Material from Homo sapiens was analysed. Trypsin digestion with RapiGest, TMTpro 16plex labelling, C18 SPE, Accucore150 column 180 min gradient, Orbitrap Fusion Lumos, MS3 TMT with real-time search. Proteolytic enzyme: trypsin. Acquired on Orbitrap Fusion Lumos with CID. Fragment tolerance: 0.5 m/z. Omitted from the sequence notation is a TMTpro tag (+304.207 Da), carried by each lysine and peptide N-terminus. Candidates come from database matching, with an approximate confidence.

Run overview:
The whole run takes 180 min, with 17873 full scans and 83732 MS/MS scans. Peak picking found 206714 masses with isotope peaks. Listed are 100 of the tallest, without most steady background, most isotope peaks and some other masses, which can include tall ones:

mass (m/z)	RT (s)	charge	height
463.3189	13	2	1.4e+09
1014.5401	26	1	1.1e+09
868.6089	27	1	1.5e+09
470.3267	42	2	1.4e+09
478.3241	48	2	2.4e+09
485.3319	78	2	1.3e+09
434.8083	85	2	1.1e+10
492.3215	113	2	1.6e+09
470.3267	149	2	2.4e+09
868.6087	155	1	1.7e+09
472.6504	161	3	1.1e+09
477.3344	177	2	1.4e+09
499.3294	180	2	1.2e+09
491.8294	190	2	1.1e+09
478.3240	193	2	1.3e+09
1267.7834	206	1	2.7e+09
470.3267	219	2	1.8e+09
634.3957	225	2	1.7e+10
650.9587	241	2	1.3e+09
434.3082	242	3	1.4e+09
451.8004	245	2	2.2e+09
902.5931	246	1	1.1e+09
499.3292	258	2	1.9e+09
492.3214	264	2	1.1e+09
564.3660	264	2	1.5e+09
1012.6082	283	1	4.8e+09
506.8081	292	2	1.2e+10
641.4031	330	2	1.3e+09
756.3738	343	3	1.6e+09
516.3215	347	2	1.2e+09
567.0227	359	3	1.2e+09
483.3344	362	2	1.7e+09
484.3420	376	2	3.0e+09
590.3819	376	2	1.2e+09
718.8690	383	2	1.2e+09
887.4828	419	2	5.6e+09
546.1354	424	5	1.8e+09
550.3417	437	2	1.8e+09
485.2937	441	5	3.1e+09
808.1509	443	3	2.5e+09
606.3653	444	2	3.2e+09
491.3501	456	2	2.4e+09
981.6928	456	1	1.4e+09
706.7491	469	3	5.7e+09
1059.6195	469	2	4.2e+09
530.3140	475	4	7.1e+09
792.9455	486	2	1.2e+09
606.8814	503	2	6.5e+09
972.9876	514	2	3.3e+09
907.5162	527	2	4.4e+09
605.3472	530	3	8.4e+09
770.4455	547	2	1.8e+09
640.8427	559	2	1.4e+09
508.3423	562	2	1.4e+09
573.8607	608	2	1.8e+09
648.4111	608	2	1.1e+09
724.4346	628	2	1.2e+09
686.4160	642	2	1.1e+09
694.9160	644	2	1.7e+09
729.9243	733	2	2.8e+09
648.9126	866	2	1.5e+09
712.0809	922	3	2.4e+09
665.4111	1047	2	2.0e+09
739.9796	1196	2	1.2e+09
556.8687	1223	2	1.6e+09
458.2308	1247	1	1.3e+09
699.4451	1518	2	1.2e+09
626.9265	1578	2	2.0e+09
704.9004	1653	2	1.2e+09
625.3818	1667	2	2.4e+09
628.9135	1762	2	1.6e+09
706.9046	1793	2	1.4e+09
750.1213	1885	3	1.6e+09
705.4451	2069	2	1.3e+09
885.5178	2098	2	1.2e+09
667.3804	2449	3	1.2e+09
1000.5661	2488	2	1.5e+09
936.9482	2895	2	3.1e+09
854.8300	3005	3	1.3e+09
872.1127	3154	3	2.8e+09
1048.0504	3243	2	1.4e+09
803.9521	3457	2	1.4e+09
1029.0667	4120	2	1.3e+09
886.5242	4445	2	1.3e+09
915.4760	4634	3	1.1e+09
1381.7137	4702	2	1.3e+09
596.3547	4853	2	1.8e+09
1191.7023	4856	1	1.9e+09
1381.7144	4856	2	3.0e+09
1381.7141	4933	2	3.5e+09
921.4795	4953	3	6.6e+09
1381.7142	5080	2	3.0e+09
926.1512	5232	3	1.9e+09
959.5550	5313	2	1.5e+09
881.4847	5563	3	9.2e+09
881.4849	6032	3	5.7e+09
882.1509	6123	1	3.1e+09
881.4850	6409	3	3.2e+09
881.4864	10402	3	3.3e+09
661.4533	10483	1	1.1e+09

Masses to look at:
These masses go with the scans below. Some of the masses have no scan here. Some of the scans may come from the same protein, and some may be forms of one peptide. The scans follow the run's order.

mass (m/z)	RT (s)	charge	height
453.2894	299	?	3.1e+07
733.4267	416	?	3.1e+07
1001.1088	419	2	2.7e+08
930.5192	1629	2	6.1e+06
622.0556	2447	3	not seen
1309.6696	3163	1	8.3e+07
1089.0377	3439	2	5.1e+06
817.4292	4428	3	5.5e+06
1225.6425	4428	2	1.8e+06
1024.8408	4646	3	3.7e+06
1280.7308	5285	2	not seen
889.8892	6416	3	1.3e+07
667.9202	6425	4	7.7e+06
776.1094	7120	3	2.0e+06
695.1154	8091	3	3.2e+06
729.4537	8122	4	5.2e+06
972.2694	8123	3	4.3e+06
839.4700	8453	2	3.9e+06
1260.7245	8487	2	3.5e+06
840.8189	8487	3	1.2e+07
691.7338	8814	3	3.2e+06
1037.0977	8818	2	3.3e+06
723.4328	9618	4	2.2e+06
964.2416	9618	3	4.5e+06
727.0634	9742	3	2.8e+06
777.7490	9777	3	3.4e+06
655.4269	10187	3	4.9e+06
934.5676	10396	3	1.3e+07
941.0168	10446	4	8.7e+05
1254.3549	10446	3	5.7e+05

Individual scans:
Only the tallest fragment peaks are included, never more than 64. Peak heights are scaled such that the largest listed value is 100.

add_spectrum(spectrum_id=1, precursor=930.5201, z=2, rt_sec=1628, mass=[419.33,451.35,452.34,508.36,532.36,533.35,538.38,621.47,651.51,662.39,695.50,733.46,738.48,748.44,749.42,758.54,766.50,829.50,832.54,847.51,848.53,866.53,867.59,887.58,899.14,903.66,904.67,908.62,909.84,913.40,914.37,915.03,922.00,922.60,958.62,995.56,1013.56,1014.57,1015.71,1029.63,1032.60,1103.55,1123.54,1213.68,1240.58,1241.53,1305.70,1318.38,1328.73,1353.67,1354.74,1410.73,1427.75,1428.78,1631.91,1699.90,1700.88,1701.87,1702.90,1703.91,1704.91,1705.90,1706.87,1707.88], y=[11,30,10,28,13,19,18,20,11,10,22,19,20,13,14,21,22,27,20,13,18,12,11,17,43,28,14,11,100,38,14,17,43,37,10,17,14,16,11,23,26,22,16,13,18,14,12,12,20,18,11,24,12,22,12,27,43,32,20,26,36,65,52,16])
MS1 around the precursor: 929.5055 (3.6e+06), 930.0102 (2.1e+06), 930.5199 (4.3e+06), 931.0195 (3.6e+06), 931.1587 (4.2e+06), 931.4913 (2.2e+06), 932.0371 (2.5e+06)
What each peak is: 922.00 [precursor-18^2], 451.35 [y1], 829.50 [b5-18], 1410.73 [y10-17], 738.48 [y4], 621.47 [y8^2], 848.53 [y5-18], 538.38 [y2], 1353.67 [y9-17], 995.56 [y6-18], 1013.56 [y6], 748.44 [b4], 847.51 [b5], 1427.75 [y10], 866.53 [y5], 1305.70 [b9-17], 651.51 [y3], 1354.74 [y9-17 13C], 452.34 [y1 13C]
Hits:
1. QGEEVFQSLSK (confidence 0.99)
Source protein: Stalled ribosome sensor GCN1 (GCN1, Q92616)

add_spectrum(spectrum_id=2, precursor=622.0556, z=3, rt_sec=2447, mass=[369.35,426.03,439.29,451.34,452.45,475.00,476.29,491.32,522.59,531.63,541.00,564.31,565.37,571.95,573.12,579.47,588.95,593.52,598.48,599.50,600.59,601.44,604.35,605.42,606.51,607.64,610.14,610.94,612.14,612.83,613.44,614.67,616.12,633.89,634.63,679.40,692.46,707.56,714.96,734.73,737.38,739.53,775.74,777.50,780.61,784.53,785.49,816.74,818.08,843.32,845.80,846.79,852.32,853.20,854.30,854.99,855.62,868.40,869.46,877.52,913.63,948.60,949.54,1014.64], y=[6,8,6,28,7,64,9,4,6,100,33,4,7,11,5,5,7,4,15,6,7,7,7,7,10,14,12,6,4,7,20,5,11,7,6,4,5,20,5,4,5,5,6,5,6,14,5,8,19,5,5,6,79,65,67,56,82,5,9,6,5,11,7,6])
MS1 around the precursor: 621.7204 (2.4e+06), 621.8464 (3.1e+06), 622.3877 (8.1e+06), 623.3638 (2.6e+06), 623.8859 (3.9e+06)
What each peak is: 541.00 [b4^2], 451.34 [y1], 707.56 [b6^2], 598.48 [y2], 784.53 [y3], 616.12 [precursor-18^3], 476.29 [b3^2], 452.45 [y1 13C], 599.50 [y2 13C], 1014.64 [y5], 785.49 [y3 13C], 913.63 [y4]
Hits:
1. KLTEWFK (confidence 0.99)
Source protein: Stalled ribosome sensor GCN1 (GCN1, Q92616)

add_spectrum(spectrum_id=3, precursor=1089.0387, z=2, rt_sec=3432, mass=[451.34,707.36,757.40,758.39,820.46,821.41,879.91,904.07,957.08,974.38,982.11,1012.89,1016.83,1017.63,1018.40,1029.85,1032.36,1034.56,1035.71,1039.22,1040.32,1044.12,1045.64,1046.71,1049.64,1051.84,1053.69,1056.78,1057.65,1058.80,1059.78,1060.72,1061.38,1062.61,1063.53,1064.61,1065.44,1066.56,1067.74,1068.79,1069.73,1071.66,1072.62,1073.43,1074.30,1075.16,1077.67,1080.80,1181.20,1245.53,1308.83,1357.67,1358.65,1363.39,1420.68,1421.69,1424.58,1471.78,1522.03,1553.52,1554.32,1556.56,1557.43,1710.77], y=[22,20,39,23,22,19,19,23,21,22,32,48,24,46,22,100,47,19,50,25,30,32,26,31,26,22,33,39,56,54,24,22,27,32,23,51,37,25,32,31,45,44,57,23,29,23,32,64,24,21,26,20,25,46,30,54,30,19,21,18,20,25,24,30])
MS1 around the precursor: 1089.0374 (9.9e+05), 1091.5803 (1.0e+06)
What each peak is: 1064.61 [y10], 757.40 [b4], 1065.44 [y10 13C], 1420.68 [y13], 758.39 [b4 13C], 820.46 [y8], 707.36 [y7], 1357.67 [b9]
Hits:
1. YSSDVQEMILSSATADR (confidence 0.90)
Source protein: Stalled ribosome sensor GCN1 (GCN1, Q92616)

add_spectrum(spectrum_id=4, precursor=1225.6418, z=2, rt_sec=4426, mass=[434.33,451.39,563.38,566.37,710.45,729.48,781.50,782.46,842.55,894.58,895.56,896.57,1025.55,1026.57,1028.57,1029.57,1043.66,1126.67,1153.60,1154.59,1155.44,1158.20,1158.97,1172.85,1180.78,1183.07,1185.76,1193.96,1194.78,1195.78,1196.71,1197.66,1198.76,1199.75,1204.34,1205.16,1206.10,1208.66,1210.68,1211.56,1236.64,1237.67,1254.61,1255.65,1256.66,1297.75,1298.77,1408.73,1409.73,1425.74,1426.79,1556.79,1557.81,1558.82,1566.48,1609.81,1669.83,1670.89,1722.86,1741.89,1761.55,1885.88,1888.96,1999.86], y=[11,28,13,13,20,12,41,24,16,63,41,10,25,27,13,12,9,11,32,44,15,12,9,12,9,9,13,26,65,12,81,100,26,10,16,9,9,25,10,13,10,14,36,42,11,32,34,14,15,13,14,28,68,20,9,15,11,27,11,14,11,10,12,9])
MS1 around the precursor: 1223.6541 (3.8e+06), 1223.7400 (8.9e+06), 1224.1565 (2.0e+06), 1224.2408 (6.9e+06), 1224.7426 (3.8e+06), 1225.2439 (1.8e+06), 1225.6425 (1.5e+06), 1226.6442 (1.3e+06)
What each peak is: 1196.71 [y8], 894.58 [b5], 781.50 [b4], 895.56 [b5 13C], 1254.61 [b8], 1297.75 [y9], 1153.60 [b7], 1556.79 [y11], 451.39 [y1], 1025.55 [b6], 782.46 [b4 13C], 710.45 [b3], 842.55 [y4], 1409.73 [y10-17 13C], 1408.73 [y10-17], 1426.79 [y10 13C], 1237.67 [b8-17], 1028.57 [y6], 1425.74 [y10], 566.37 [y2], 563.38 [b2], 729.48 [y3], 434.33 [b1], 1722.86 [y13-18], 1669.83 [y12], 1236.64 [b8-18]
Hits:
1. EEFAIMQTPAGELYDK (confidence 0.99)
Source protein: Stalled ribosome sensor GCN1 (GCN1, Q92616)

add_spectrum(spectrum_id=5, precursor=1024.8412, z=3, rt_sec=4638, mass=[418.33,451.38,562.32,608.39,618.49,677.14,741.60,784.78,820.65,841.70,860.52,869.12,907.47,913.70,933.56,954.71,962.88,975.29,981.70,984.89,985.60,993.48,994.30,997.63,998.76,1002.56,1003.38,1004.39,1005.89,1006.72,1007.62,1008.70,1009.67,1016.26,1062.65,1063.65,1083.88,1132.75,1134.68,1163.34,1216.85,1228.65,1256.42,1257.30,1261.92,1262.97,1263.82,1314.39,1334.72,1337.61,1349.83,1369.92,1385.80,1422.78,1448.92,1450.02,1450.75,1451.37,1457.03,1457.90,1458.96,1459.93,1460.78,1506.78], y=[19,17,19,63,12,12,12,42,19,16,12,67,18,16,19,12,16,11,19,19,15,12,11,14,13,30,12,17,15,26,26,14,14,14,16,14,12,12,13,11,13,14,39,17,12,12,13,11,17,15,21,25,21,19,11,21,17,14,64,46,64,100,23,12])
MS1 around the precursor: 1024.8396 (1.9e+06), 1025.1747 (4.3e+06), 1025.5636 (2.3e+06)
What each peak is: 784.78 [y10^2], 1256.42 [b18^2], 1450.02 [b21^2], 933.56 [b6], 562.32 [y4], 820.65 [b5], 907.47 [y7], 1450.75 [y9-18], 1062.65 [b7], 1261.92 [b10], 618.49 [b3], 1083.88 [b15^2], 1262.97 [b10 13C]
Hits:
1. ALEMAIEAGAEDVKETEDEEER (confidence 0.99)
Source protein: Translational activator of cytochrome c oxidase 1 (TACO1, Q9BSH4)

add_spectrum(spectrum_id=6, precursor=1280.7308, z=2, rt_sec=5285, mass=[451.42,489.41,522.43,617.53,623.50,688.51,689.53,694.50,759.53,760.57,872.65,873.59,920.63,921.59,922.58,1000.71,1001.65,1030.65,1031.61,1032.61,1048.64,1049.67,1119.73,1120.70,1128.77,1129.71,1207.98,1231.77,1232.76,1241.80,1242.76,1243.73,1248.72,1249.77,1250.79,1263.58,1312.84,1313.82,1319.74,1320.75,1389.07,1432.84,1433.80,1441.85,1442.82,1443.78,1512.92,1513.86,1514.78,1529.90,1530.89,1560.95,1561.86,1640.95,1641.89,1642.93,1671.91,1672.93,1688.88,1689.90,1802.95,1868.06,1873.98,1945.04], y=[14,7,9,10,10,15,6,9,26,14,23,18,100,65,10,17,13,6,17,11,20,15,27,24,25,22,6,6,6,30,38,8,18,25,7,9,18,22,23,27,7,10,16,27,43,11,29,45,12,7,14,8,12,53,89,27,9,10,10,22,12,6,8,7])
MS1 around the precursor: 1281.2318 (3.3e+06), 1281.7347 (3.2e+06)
What each peak is: 920.63 [y6], 921.59 [y6 13C], 1640.95 [b13], 1241.80 [b9], 1512.92 [b12], 1119.73 [y8], 1441.85 [b11], 759.53 [b5], 1128.77 [b8], 1120.70 [y8 13C], 1319.74 [y10], 872.65 [b6], 1129.71 [b8 13C], 1048.64 [y7], 1248.72 [y9], 1312.84 [b10], 1031.61 [y7-17], 1000.71 [b7], 1049.67 [y7 13C], 688.51 [b4], 451.42 [y1], 760.57 [b5 13C], 1001.65 [b7 13C], 1032.61 [y7-17 13C], 617.53 [b3], 1432.84 [y11], 1672.93 [y13-17 13C], 623.50 [y3], 1688.88 [y13], 522.43 [y2], 694.50 [y4], 1671.91 [y13-17], 1560.95 [y12], 489.41 [b2], 1030.65 [y7-18], 689.53 [b4 13C], 1231.77 [y9-17]
Hits:
1. ALQAAIQQLAEAQPEATAK (confidence 0.99)
Source protein: Stalled ribosome sensor GCN1 (GCN1, Q92616)

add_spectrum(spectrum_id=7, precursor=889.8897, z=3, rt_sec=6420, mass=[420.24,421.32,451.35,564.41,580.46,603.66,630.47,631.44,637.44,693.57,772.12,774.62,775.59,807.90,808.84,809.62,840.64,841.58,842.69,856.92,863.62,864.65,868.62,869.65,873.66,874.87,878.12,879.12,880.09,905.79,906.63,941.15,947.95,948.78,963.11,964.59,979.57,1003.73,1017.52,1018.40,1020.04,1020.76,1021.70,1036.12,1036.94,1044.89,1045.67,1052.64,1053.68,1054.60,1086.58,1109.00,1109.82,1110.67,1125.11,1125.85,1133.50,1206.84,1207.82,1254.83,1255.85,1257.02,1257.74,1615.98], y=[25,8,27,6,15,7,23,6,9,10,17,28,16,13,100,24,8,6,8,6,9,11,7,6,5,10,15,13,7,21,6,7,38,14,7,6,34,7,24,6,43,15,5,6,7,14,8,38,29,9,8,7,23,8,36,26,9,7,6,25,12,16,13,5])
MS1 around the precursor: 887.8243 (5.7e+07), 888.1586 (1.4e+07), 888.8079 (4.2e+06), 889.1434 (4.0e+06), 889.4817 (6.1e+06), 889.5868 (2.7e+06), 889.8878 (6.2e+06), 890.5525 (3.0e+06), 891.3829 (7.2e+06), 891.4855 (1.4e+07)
What each peak is: 808.84 [y9^2], 1020.04 [y13^2], 947.95 [b12^2], 1052.64 [b7 or b14^2], 1125.11 [y15^2], 774.62 [y4], 451.35 [y1], 420.24 [b1], 630.47 [b3 or b9-18^2], 775.59 [y4 13C], 421.32 [b1 13C], 1206.84 [y5], 1207.82 [y5 13C], 564.41 [y2], 1615.98 [y9]
Hits:
1. DPLPPLDPQAIKPILK (confidence 0.90)
Source protein: Stalled ribosome sensor GCN1 (GCN1, Q92616)

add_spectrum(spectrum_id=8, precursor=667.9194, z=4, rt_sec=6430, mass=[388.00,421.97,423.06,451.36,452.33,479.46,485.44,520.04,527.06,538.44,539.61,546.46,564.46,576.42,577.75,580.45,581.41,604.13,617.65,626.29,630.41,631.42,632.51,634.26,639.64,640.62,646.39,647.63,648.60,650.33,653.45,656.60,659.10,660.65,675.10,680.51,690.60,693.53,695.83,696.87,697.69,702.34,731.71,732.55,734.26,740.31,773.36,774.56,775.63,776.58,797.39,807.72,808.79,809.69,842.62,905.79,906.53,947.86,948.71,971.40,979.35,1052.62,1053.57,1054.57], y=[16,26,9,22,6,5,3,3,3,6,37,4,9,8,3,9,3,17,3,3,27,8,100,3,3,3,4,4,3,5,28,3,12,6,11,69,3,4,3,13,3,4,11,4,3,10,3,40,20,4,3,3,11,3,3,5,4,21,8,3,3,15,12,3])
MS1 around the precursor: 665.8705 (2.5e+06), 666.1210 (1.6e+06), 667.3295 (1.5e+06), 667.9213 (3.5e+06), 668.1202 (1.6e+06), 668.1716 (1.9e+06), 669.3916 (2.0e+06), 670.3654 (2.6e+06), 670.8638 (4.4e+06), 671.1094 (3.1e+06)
What each peak is: 680.51 [y13^3], 774.56 [y4], 539.61 [y9^3], 630.41 [b3], 451.36 [y1], 947.86 [b12^2], 775.63 [y4 13C], 604.13 [y5^2], 388.00 [y4^2], 1052.62 [b7], 1053.57 [b7 13C], 808.79 [y9^2], 675.10 [b10^2], 731.71 [b11^2], 564.46 [y2], 631.42 [b3 13C], 452.33 [y1 13C], 546.46 [y2-18]
Hits:
1. DPLPPLDPQAIKPILK at M+1 (confidence 0.85)
2. DPLPPLDPQ[Deamidated]AIKPILK (confidence 0.10)
The extra dalton could be deamidation or an isotope peak.
Source protein: Stalled ribosome sensor GCN1 (GCN1, Q92616)

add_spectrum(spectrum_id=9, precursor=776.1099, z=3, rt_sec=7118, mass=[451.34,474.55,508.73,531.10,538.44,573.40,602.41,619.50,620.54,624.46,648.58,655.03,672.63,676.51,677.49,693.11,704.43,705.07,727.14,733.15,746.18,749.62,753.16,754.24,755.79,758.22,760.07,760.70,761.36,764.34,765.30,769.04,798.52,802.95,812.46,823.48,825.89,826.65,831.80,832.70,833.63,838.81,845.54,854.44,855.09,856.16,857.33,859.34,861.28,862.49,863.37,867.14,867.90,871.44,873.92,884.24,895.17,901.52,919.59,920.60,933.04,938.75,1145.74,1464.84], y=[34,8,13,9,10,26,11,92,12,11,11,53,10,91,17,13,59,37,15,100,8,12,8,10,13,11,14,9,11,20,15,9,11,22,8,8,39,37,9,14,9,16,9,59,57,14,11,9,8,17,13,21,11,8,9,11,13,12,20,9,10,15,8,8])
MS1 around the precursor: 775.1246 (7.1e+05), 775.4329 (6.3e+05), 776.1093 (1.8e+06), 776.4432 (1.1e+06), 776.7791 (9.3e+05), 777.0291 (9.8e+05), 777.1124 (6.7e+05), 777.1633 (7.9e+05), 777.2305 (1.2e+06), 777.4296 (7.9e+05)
What each peak is: 733.15 [b11^2], 619.50 [y3], 676.51 [y4], 704.43 [b10^2], 854.44 [b13^2], 655.03 [b9^2], 825.89 [b12^2], 451.34 [y1], 573.40 [b8^2], 919.59 [y6], 862.49 [y5], 677.49 [y4 13C], 938.75 [b15^2], 620.54 [y3 13C], 798.52 [b5], 602.41 [b3], 920.60 [y6 13C], 845.54 [y5-17 or b13-18^2], 1464.84 [b11], 1145.74 [b8]
Hits:
1. SPLPVAFEYVGWGPAK (confidence 0.99)
Source protein: Cationic amino acid transporter 2 (SLC7A2, P52569)

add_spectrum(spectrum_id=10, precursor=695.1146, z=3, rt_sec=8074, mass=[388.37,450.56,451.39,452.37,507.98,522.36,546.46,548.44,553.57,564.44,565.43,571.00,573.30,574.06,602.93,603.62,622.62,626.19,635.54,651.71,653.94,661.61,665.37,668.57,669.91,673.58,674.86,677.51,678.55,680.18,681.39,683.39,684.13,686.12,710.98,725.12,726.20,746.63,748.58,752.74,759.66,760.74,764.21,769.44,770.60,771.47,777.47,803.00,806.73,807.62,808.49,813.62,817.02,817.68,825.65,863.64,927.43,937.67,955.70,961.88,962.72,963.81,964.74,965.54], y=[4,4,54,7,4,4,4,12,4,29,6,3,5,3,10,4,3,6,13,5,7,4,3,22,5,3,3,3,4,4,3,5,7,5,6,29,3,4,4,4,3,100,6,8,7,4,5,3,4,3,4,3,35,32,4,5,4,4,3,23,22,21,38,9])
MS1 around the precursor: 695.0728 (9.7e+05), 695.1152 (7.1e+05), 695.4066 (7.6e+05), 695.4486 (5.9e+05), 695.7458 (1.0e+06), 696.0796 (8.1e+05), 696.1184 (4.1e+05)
What each peak is: 760.74 [b12^2], 451.39 [y1], 817.02 [b13^2], 564.44 [y2], 725.12 [b11^2], 668.57 [b10^2], 635.54 [y3], 602.93 [b9^2], 452.37 [y1 13C], 565.43 [y2 13C], 748.58 [y4], 937.67 [b6]
Hits:
1. HLGVILPAVMLALK (confidence 0.99)
Source protein: Stalled ribosome sensor GCN1 (GCN1, Q92616)

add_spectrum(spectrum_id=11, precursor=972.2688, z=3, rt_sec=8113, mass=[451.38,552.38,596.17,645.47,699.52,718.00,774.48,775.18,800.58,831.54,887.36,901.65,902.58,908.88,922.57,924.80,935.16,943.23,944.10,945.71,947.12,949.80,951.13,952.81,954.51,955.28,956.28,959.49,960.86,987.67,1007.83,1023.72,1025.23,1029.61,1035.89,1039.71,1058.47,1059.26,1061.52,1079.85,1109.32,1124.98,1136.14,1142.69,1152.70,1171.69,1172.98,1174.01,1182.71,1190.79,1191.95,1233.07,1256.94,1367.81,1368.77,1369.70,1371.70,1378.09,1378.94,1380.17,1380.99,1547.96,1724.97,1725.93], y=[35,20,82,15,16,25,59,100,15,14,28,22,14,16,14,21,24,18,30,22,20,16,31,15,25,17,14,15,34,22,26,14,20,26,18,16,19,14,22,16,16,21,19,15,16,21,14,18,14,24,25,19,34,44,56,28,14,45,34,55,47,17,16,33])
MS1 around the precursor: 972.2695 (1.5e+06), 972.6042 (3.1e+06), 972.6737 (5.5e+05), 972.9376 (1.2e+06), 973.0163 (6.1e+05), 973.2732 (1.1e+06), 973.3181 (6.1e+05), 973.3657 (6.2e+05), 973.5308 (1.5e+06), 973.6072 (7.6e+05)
What each peak is: 596.17 [b6^2], 774.48 [b9^2], 1367.81 [y9], 451.38 [y1], 944.10 [b12^2], 887.36 [b11^2], 1007.83 [b13^2], 1029.61 [y6], 718.00 [b8^2], 1190.79 [b6], 901.65 [y5], 1171.69 [y15^2], 552.38 [y2], 1136.14 [y14^2], 1058.47 [b14^2], 1233.07 [b17^2], 1547.96 [b9], 699.52 [y3], 1724.97 [y12], 645.47 [b4], 800.58 [y4], 1142.69 [y7], 902.58 [y5 13C], 1182.71 [b16^2]
Hits:
1. VGIALKPFLPQLQTTFTK (confidence 0.99)
Source protein: Stalled ribosome sensor GCN1 (GCN1, Q92616)

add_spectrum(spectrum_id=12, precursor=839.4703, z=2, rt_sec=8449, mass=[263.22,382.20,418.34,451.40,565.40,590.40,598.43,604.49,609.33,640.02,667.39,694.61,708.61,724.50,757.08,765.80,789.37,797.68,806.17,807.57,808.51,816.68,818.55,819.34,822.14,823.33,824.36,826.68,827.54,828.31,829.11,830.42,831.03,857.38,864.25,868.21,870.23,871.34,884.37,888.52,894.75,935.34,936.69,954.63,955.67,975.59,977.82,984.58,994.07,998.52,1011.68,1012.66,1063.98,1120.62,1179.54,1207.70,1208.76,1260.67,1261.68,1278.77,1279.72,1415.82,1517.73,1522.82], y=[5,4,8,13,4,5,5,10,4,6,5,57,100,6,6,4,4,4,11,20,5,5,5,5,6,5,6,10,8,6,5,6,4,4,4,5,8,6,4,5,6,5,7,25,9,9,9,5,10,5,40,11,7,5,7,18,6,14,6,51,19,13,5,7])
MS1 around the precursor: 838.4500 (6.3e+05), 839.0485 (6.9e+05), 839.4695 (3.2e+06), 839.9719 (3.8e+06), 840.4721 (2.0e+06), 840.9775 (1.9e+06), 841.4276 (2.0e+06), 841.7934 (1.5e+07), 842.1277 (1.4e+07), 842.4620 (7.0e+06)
What each peak is: 708.61 [y3], 694.61 [b3], 807.57 [b4], 1260.67 [y7], 451.40 [y1], 418.34 [b1], 1261.68 [y7 13C], 808.51 [b4 13C], 984.58 [y5], 565.40 [b2]
Hits:
1. LM[Oxidation]EIYQEK (confidence 0.95)
Source protein: Stalled ribosome sensor GCN1 (GCN1, Q92616)

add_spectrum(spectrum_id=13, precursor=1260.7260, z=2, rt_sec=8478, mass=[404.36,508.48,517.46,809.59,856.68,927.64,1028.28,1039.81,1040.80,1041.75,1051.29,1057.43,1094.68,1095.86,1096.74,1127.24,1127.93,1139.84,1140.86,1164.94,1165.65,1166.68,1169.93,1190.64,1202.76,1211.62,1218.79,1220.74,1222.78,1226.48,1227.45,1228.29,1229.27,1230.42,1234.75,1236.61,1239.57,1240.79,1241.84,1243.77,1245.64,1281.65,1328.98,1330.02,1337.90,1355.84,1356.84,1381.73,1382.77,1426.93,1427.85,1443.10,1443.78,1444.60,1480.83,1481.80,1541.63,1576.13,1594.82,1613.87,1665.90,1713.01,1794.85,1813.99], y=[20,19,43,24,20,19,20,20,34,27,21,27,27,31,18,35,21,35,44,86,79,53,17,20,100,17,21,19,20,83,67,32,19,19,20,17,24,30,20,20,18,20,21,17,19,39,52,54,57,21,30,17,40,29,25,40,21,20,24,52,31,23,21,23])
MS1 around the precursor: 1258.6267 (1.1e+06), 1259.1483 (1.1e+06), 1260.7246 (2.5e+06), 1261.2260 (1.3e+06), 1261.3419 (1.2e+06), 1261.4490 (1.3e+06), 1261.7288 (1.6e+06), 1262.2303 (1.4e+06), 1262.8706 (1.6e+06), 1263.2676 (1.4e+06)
What each peak is: 1165.65 [y9], 1382.77 [y11 13C], 1381.73 [y11], 1166.68 [y9 13C], 517.46 [b2], 1355.84 [b10], 1139.84 [b8], 1040.80 [b7], 1240.79 [b9], 1094.68 [y8], 1041.75 [b7 13C], 1480.83 [y12], 809.59 [y5], 1426.93 [b11], 1241.84 [b9 13C], 1222.78 [b9-18], 856.68 [b5], 404.36 [b1], 1337.90 [b10-18], 508.48 [y2], 927.64 [b6]
Hits:
1. VLPLEALVTDAGEVTEAGK (confidence 0.99)
Source protein: Stalled ribosome sensor GCN1 (GCN1, Q92616)

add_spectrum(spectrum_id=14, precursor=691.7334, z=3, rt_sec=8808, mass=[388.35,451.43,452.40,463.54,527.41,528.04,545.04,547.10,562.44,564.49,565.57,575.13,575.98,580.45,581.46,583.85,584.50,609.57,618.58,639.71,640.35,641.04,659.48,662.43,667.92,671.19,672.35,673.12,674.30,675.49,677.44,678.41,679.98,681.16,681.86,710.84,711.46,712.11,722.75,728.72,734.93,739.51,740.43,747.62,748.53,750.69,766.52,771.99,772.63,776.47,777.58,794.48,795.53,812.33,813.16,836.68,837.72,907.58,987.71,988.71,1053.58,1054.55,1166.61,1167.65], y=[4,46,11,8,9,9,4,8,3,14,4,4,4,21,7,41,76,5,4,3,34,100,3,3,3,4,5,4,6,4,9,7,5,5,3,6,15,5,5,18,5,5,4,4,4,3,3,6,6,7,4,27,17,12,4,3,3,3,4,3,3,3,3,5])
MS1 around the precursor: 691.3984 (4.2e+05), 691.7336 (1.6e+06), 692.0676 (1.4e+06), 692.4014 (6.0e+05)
What each peak is: 451.43 [y1], 583.85 [b7^2], 640.35 [b8^2], 794.48 [y4], 580.45 [y2], 795.53 [y4 13C], 711.46 [a4], 564.49 [a3], 812.33 [b11^2], 452.40 [y1 13C], 677.44 [y3-18], 527.41 [b6^2], 581.46 [y2 13C], 739.51 [b4], 1053.58 [b6], 667.92 [y8^2], 1166.61 [b7], 562.44 [y2-18]
Hits:
1. LSSFWQLIVDEK (confidence 0.99)
Source protein: Stalled ribosome sensor GCN1 (GCN1, Q92616)

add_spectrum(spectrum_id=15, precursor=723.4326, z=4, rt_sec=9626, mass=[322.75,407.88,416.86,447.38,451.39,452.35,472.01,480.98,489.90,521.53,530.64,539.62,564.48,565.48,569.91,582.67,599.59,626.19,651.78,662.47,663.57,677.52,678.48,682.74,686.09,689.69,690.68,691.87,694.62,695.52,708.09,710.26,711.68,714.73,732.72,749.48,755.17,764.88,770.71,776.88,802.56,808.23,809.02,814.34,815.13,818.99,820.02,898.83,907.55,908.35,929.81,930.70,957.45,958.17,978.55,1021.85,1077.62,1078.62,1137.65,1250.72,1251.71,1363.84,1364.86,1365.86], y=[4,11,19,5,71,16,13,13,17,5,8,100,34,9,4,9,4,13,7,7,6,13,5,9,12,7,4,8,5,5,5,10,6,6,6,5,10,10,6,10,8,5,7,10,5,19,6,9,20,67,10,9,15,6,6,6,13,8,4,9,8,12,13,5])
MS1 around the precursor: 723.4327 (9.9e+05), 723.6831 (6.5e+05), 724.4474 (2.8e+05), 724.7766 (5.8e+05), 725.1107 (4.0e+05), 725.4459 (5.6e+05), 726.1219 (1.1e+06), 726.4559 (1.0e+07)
What each peak is: 539.62 [b8^2], 451.39 [y1], 564.48 [y2], 907.55 [y15^2], 489.90 [b7^2], 452.35 [y1 13C], 957.45 [y16^2], 1077.62 [b8], 677.52 [y3], 686.09 [b11-18^2], 565.48 [y2 13C], 898.83 [y15-18^2], 1078.62 [b8 13C], 662.47 [b4], 978.55 [b7], 447.38 [b2], 749.48 [b5], 678.48 [y3 13C]
Hits:
1. AASQSTQVPTITEGVAAALLLLK (confidence 0.90)
Source protein: Stalled ribosome sensor GCN1 (GCN1, Q92616)

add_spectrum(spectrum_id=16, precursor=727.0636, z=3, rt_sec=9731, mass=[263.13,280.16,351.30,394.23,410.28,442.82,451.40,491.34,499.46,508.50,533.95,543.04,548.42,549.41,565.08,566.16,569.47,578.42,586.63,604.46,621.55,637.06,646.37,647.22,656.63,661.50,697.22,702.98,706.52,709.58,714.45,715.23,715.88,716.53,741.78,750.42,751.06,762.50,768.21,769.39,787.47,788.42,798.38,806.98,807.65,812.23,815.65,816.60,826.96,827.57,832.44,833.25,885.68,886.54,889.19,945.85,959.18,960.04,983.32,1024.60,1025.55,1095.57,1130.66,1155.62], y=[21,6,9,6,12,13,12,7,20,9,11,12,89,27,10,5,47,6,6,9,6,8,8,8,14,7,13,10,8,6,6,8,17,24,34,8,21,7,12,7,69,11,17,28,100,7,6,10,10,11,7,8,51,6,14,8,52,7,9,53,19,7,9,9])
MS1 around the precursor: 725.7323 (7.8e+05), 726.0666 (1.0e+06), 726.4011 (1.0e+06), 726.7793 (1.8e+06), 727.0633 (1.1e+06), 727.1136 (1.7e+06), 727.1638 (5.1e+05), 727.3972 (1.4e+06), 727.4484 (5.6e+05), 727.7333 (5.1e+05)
What each peak is: 787.47 [b6], 1024.60 [y9], 959.18 [b17^2], 885.68 [b16^2], 569.47 [b10-18^2], 716.53 [b5], 263.13 [y2], 499.46 [b8^2], 1025.55 [y9 13C], 543.04 [b9^2], 410.28 [y3], 788.42 [b6 13C], 533.95 [b9-18^2], 826.96 [b15-18^2], 1155.62 [b10], 604.46 [y5-18], 1095.57 [y10], 394.23 [b6^2], 709.58 [y6], 578.42 [b10^2]
Hits:
1. GEPGAAPLSAPAFSLVFPF (confidence 0.90)
Source protein: Stalled ribosome sensor GCN1 (GCN1, Q92616)

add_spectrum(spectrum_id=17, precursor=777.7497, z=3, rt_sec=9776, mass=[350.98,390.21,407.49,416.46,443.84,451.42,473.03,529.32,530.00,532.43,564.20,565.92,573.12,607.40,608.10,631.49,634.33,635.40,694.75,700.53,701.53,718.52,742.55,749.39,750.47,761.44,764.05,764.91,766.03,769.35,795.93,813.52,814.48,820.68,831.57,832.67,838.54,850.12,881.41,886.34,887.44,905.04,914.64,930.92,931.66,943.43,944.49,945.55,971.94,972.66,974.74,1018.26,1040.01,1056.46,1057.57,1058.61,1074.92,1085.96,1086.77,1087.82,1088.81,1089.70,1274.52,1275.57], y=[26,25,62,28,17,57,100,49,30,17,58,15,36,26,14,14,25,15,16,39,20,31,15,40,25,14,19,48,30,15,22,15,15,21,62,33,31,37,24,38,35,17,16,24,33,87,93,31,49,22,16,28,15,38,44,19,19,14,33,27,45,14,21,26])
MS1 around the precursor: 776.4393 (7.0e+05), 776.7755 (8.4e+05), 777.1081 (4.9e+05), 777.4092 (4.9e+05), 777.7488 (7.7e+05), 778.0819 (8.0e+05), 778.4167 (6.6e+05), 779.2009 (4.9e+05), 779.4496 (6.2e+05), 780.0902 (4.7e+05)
What each peak is: 944.49 [b6], 943.43 [y8], 831.57 [b5], 971.94 [b15^2], 1057.57 [b7], 749.39 [y6], 886.34 [y7], 1056.46 [y9], 832.67 [b5 13C], 945.55 [b6 13C], 718.52 [b4], 750.47 [y6 13C], 634.33 [y5], 390.21 [y3], 1274.52 [y11], 1058.61 [b7 13C], 443.84 [y7^2], 532.43 [b2], 905.04 [b14-18^2], 694.75 [y12^2 or b10^2], 813.52 [b5-18], 631.49 [b3]
Hits:
1. NIVSLLLSMLGHDEDNTR (confidence 0.99)
Source protein: Stalled ribosome sensor GCN1 (GCN1, Q92616)

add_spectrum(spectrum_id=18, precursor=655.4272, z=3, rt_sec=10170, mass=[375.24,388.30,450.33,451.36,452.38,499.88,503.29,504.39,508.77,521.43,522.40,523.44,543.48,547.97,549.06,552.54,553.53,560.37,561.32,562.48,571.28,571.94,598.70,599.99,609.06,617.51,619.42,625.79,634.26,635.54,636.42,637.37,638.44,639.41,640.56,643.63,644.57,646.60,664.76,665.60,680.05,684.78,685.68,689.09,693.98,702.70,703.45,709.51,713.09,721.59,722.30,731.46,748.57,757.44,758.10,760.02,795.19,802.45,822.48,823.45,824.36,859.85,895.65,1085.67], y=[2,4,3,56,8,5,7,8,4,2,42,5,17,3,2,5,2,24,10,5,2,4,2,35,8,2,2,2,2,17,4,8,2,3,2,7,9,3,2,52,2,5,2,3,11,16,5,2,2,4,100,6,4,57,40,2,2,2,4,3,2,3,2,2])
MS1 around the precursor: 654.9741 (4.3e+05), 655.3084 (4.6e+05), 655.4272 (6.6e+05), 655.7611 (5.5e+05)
What each peak is: 722.30 [b11^2], 757.44 [b12^2], 451.36 [y1], 665.60 [b10^2], 522.40 [y2], 599.99 [b9-18^2], 560.37 [b3], 635.54 [y3], 543.48 [b8-18^2], 702.70 [y10^2], 693.98 [y10-18^2], 561.32 [b3 13C], 609.06 [b9^2], 504.39 [y2-18], 523.44 [y2 13C], 552.54 [b8^2], 748.57 [y4], 636.42 [y3 13C], 646.60 [y9^2], 617.51 [y3-18], 795.19 [y12^2], 802.45 [b5]
Hits:
1. AALLETLSLLLAK (confidence 0.99)
Source protein: Stalled ribosome sensor GCN1 (GCN1, Q92616)

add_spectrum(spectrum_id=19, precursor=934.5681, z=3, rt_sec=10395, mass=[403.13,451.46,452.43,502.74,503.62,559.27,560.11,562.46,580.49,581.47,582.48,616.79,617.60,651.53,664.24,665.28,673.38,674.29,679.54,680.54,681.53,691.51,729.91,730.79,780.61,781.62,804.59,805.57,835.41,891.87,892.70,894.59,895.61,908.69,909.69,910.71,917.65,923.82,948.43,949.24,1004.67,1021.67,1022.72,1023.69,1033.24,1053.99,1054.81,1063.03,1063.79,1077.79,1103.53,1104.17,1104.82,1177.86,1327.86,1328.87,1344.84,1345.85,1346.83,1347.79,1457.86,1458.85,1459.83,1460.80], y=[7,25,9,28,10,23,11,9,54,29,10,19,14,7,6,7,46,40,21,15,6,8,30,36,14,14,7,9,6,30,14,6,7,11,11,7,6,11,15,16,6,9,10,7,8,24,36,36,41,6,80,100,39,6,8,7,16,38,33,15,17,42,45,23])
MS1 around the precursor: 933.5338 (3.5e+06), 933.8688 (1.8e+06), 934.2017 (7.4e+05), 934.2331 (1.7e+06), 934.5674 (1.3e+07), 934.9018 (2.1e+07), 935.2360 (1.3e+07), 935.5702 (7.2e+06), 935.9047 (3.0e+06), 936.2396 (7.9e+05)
What each peak is: 580.49 [y2], 729.91 [y10^2 or b11^2], 451.46 [y1], 679.54 [y3], 1457.86 [b11 or y10], 1344.84 [y9 or b10], 780.61 [y4], 908.69 [y5], 452.43 [y1 13C], 562.46 [y2-18], 1021.67 [y6], 691.51 [b4], 804.59 [b5], 1004.67 [y6-17]
Hits:
1. GDTLLQALDLLPLLIQTVEK (confidence 0.99)
Source protein: Stalled ribosome sensor GCN1 (GCN1, Q92616)

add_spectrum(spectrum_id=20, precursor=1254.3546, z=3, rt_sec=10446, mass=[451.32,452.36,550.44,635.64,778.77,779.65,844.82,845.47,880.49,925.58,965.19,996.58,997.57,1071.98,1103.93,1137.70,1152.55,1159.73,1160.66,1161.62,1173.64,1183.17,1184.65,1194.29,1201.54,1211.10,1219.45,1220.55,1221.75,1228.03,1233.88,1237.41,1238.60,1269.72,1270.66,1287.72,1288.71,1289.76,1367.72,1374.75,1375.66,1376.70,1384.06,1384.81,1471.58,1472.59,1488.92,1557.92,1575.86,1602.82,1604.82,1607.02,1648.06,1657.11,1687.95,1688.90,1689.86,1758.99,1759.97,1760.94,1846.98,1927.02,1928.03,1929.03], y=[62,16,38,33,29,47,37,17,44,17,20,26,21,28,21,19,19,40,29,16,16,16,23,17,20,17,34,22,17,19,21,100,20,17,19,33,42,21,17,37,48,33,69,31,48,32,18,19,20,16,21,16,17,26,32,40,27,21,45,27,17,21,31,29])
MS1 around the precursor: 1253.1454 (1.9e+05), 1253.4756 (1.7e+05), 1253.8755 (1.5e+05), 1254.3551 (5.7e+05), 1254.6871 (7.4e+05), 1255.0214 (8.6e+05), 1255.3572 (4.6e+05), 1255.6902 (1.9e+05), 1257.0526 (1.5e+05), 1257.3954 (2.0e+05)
What each peak is: 1237.41 [y20^2 or b21^2], 451.32 [y1], 880.49 [b14^2], 1688.90 [b13 13C], 1159.73 [y7], 550.44 [y2], 1374.75 [y9 or b10], 1287.72 [y8 or b9], 1687.95 [b13], 1160.66 [y7 13C], 996.58 [y6], 1758.99 [b14], 997.57 [y6 13C], 1137.70 [b19^2], 1270.66 [b9-17 or y8-17], 1557.92 [b12-17], 1269.72 [b9-18 or y8-18], 1194.29 [y19^2 or b20^2], 925.58 [y5], 452.36 [y1 13C], 1602.82 [y11]
Hits:
1. SPENVIETISSLLASVTLDLSQYAM[Oxidation]DIVK (confidence 0.90)
Source protein: Stalled ribosome sensor GCN1 (GCN1, Q92616)

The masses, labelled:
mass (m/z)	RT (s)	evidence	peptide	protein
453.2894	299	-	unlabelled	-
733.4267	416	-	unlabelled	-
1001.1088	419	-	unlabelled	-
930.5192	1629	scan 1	QGEEVFQSLSK	GCN1
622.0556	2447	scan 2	KLTEWFK	GCN1
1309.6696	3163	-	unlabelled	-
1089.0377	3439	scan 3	YSSDVQEMILSSATADR	GCN1
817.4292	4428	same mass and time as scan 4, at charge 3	EEFAIMQTPAGELYDK	GCN1
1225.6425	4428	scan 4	EEFAIMQTPAGELYDK	GCN1
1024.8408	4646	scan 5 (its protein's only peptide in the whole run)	ALEMAIEAGAEDVKETEDEEER	TACO1 (rests on one peptide)
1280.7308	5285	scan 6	ALQAAIQQLAEAQPEATAK	GCN1
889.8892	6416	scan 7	DPLPPLDPQAIKPILK	GCN1
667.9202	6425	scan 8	DPLPPLDPQAIKPILK at M+1	GCN1
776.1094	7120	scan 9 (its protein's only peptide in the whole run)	SPLPVAFEYVGWGPAK	SLC7A2 (rests on one peptide)
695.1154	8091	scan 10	HLGVILPAVMLALK	GCN1
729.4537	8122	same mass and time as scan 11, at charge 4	VGIALKPFLPQLQTTFTK	GCN1
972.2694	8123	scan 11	VGIALKPFLPQLQTTFTK	GCN1
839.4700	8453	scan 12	LM[Oxidation]EIYQEK	GCN1
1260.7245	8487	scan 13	VLPLEALVTDAGEVTEAGK	GCN1
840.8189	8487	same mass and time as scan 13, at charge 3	VLPLEALVTDAGEVTEAGK	GCN1
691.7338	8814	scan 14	LSSFWQLIVDEK	GCN1
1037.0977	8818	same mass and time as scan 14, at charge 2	LSSFWQLIVDEK	GCN1
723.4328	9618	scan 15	AASQSTQVPTITEGVAAALLLLK	GCN1
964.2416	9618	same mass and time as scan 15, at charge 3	AASQSTQVPTITEGVAAALLLLK	GCN1
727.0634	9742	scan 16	GEPGAAPLSAPAFSLVFPF	GCN1
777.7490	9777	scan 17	NIVSLLLSMLGHDEDNTR	GCN1
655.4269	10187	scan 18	AALLETLSLLLAK	GCN1
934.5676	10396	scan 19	GDTLLQALDLLPLLIQTVEK	GCN1
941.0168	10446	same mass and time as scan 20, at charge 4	SPENVIETISSLLASVTLDLSQYAM[Oxidation]DIVK	GCN1
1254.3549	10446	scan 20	SPENVIETISSLLASVTLDLSQYAM[Oxidation]DIVK	GCN1

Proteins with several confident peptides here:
- Scans 1, 2, 3, 4, 6, 7, 8, 10, 11, 12, 13, 14, 15, 16, 17, 18, 19 and 20: 17 peptides of Stalled ribosome sensor GCN1 (GCN1, Q92616). These scans cover residues 69-87, 273-301, 424-430, 456-498, 510-521, 617-635, 761-776, 966-984, 1201-1208, 2108-2121, 2324-2354, 2426-2443, 2505-2521, 2580-2595 and 2624-2634 of its 2671 residues.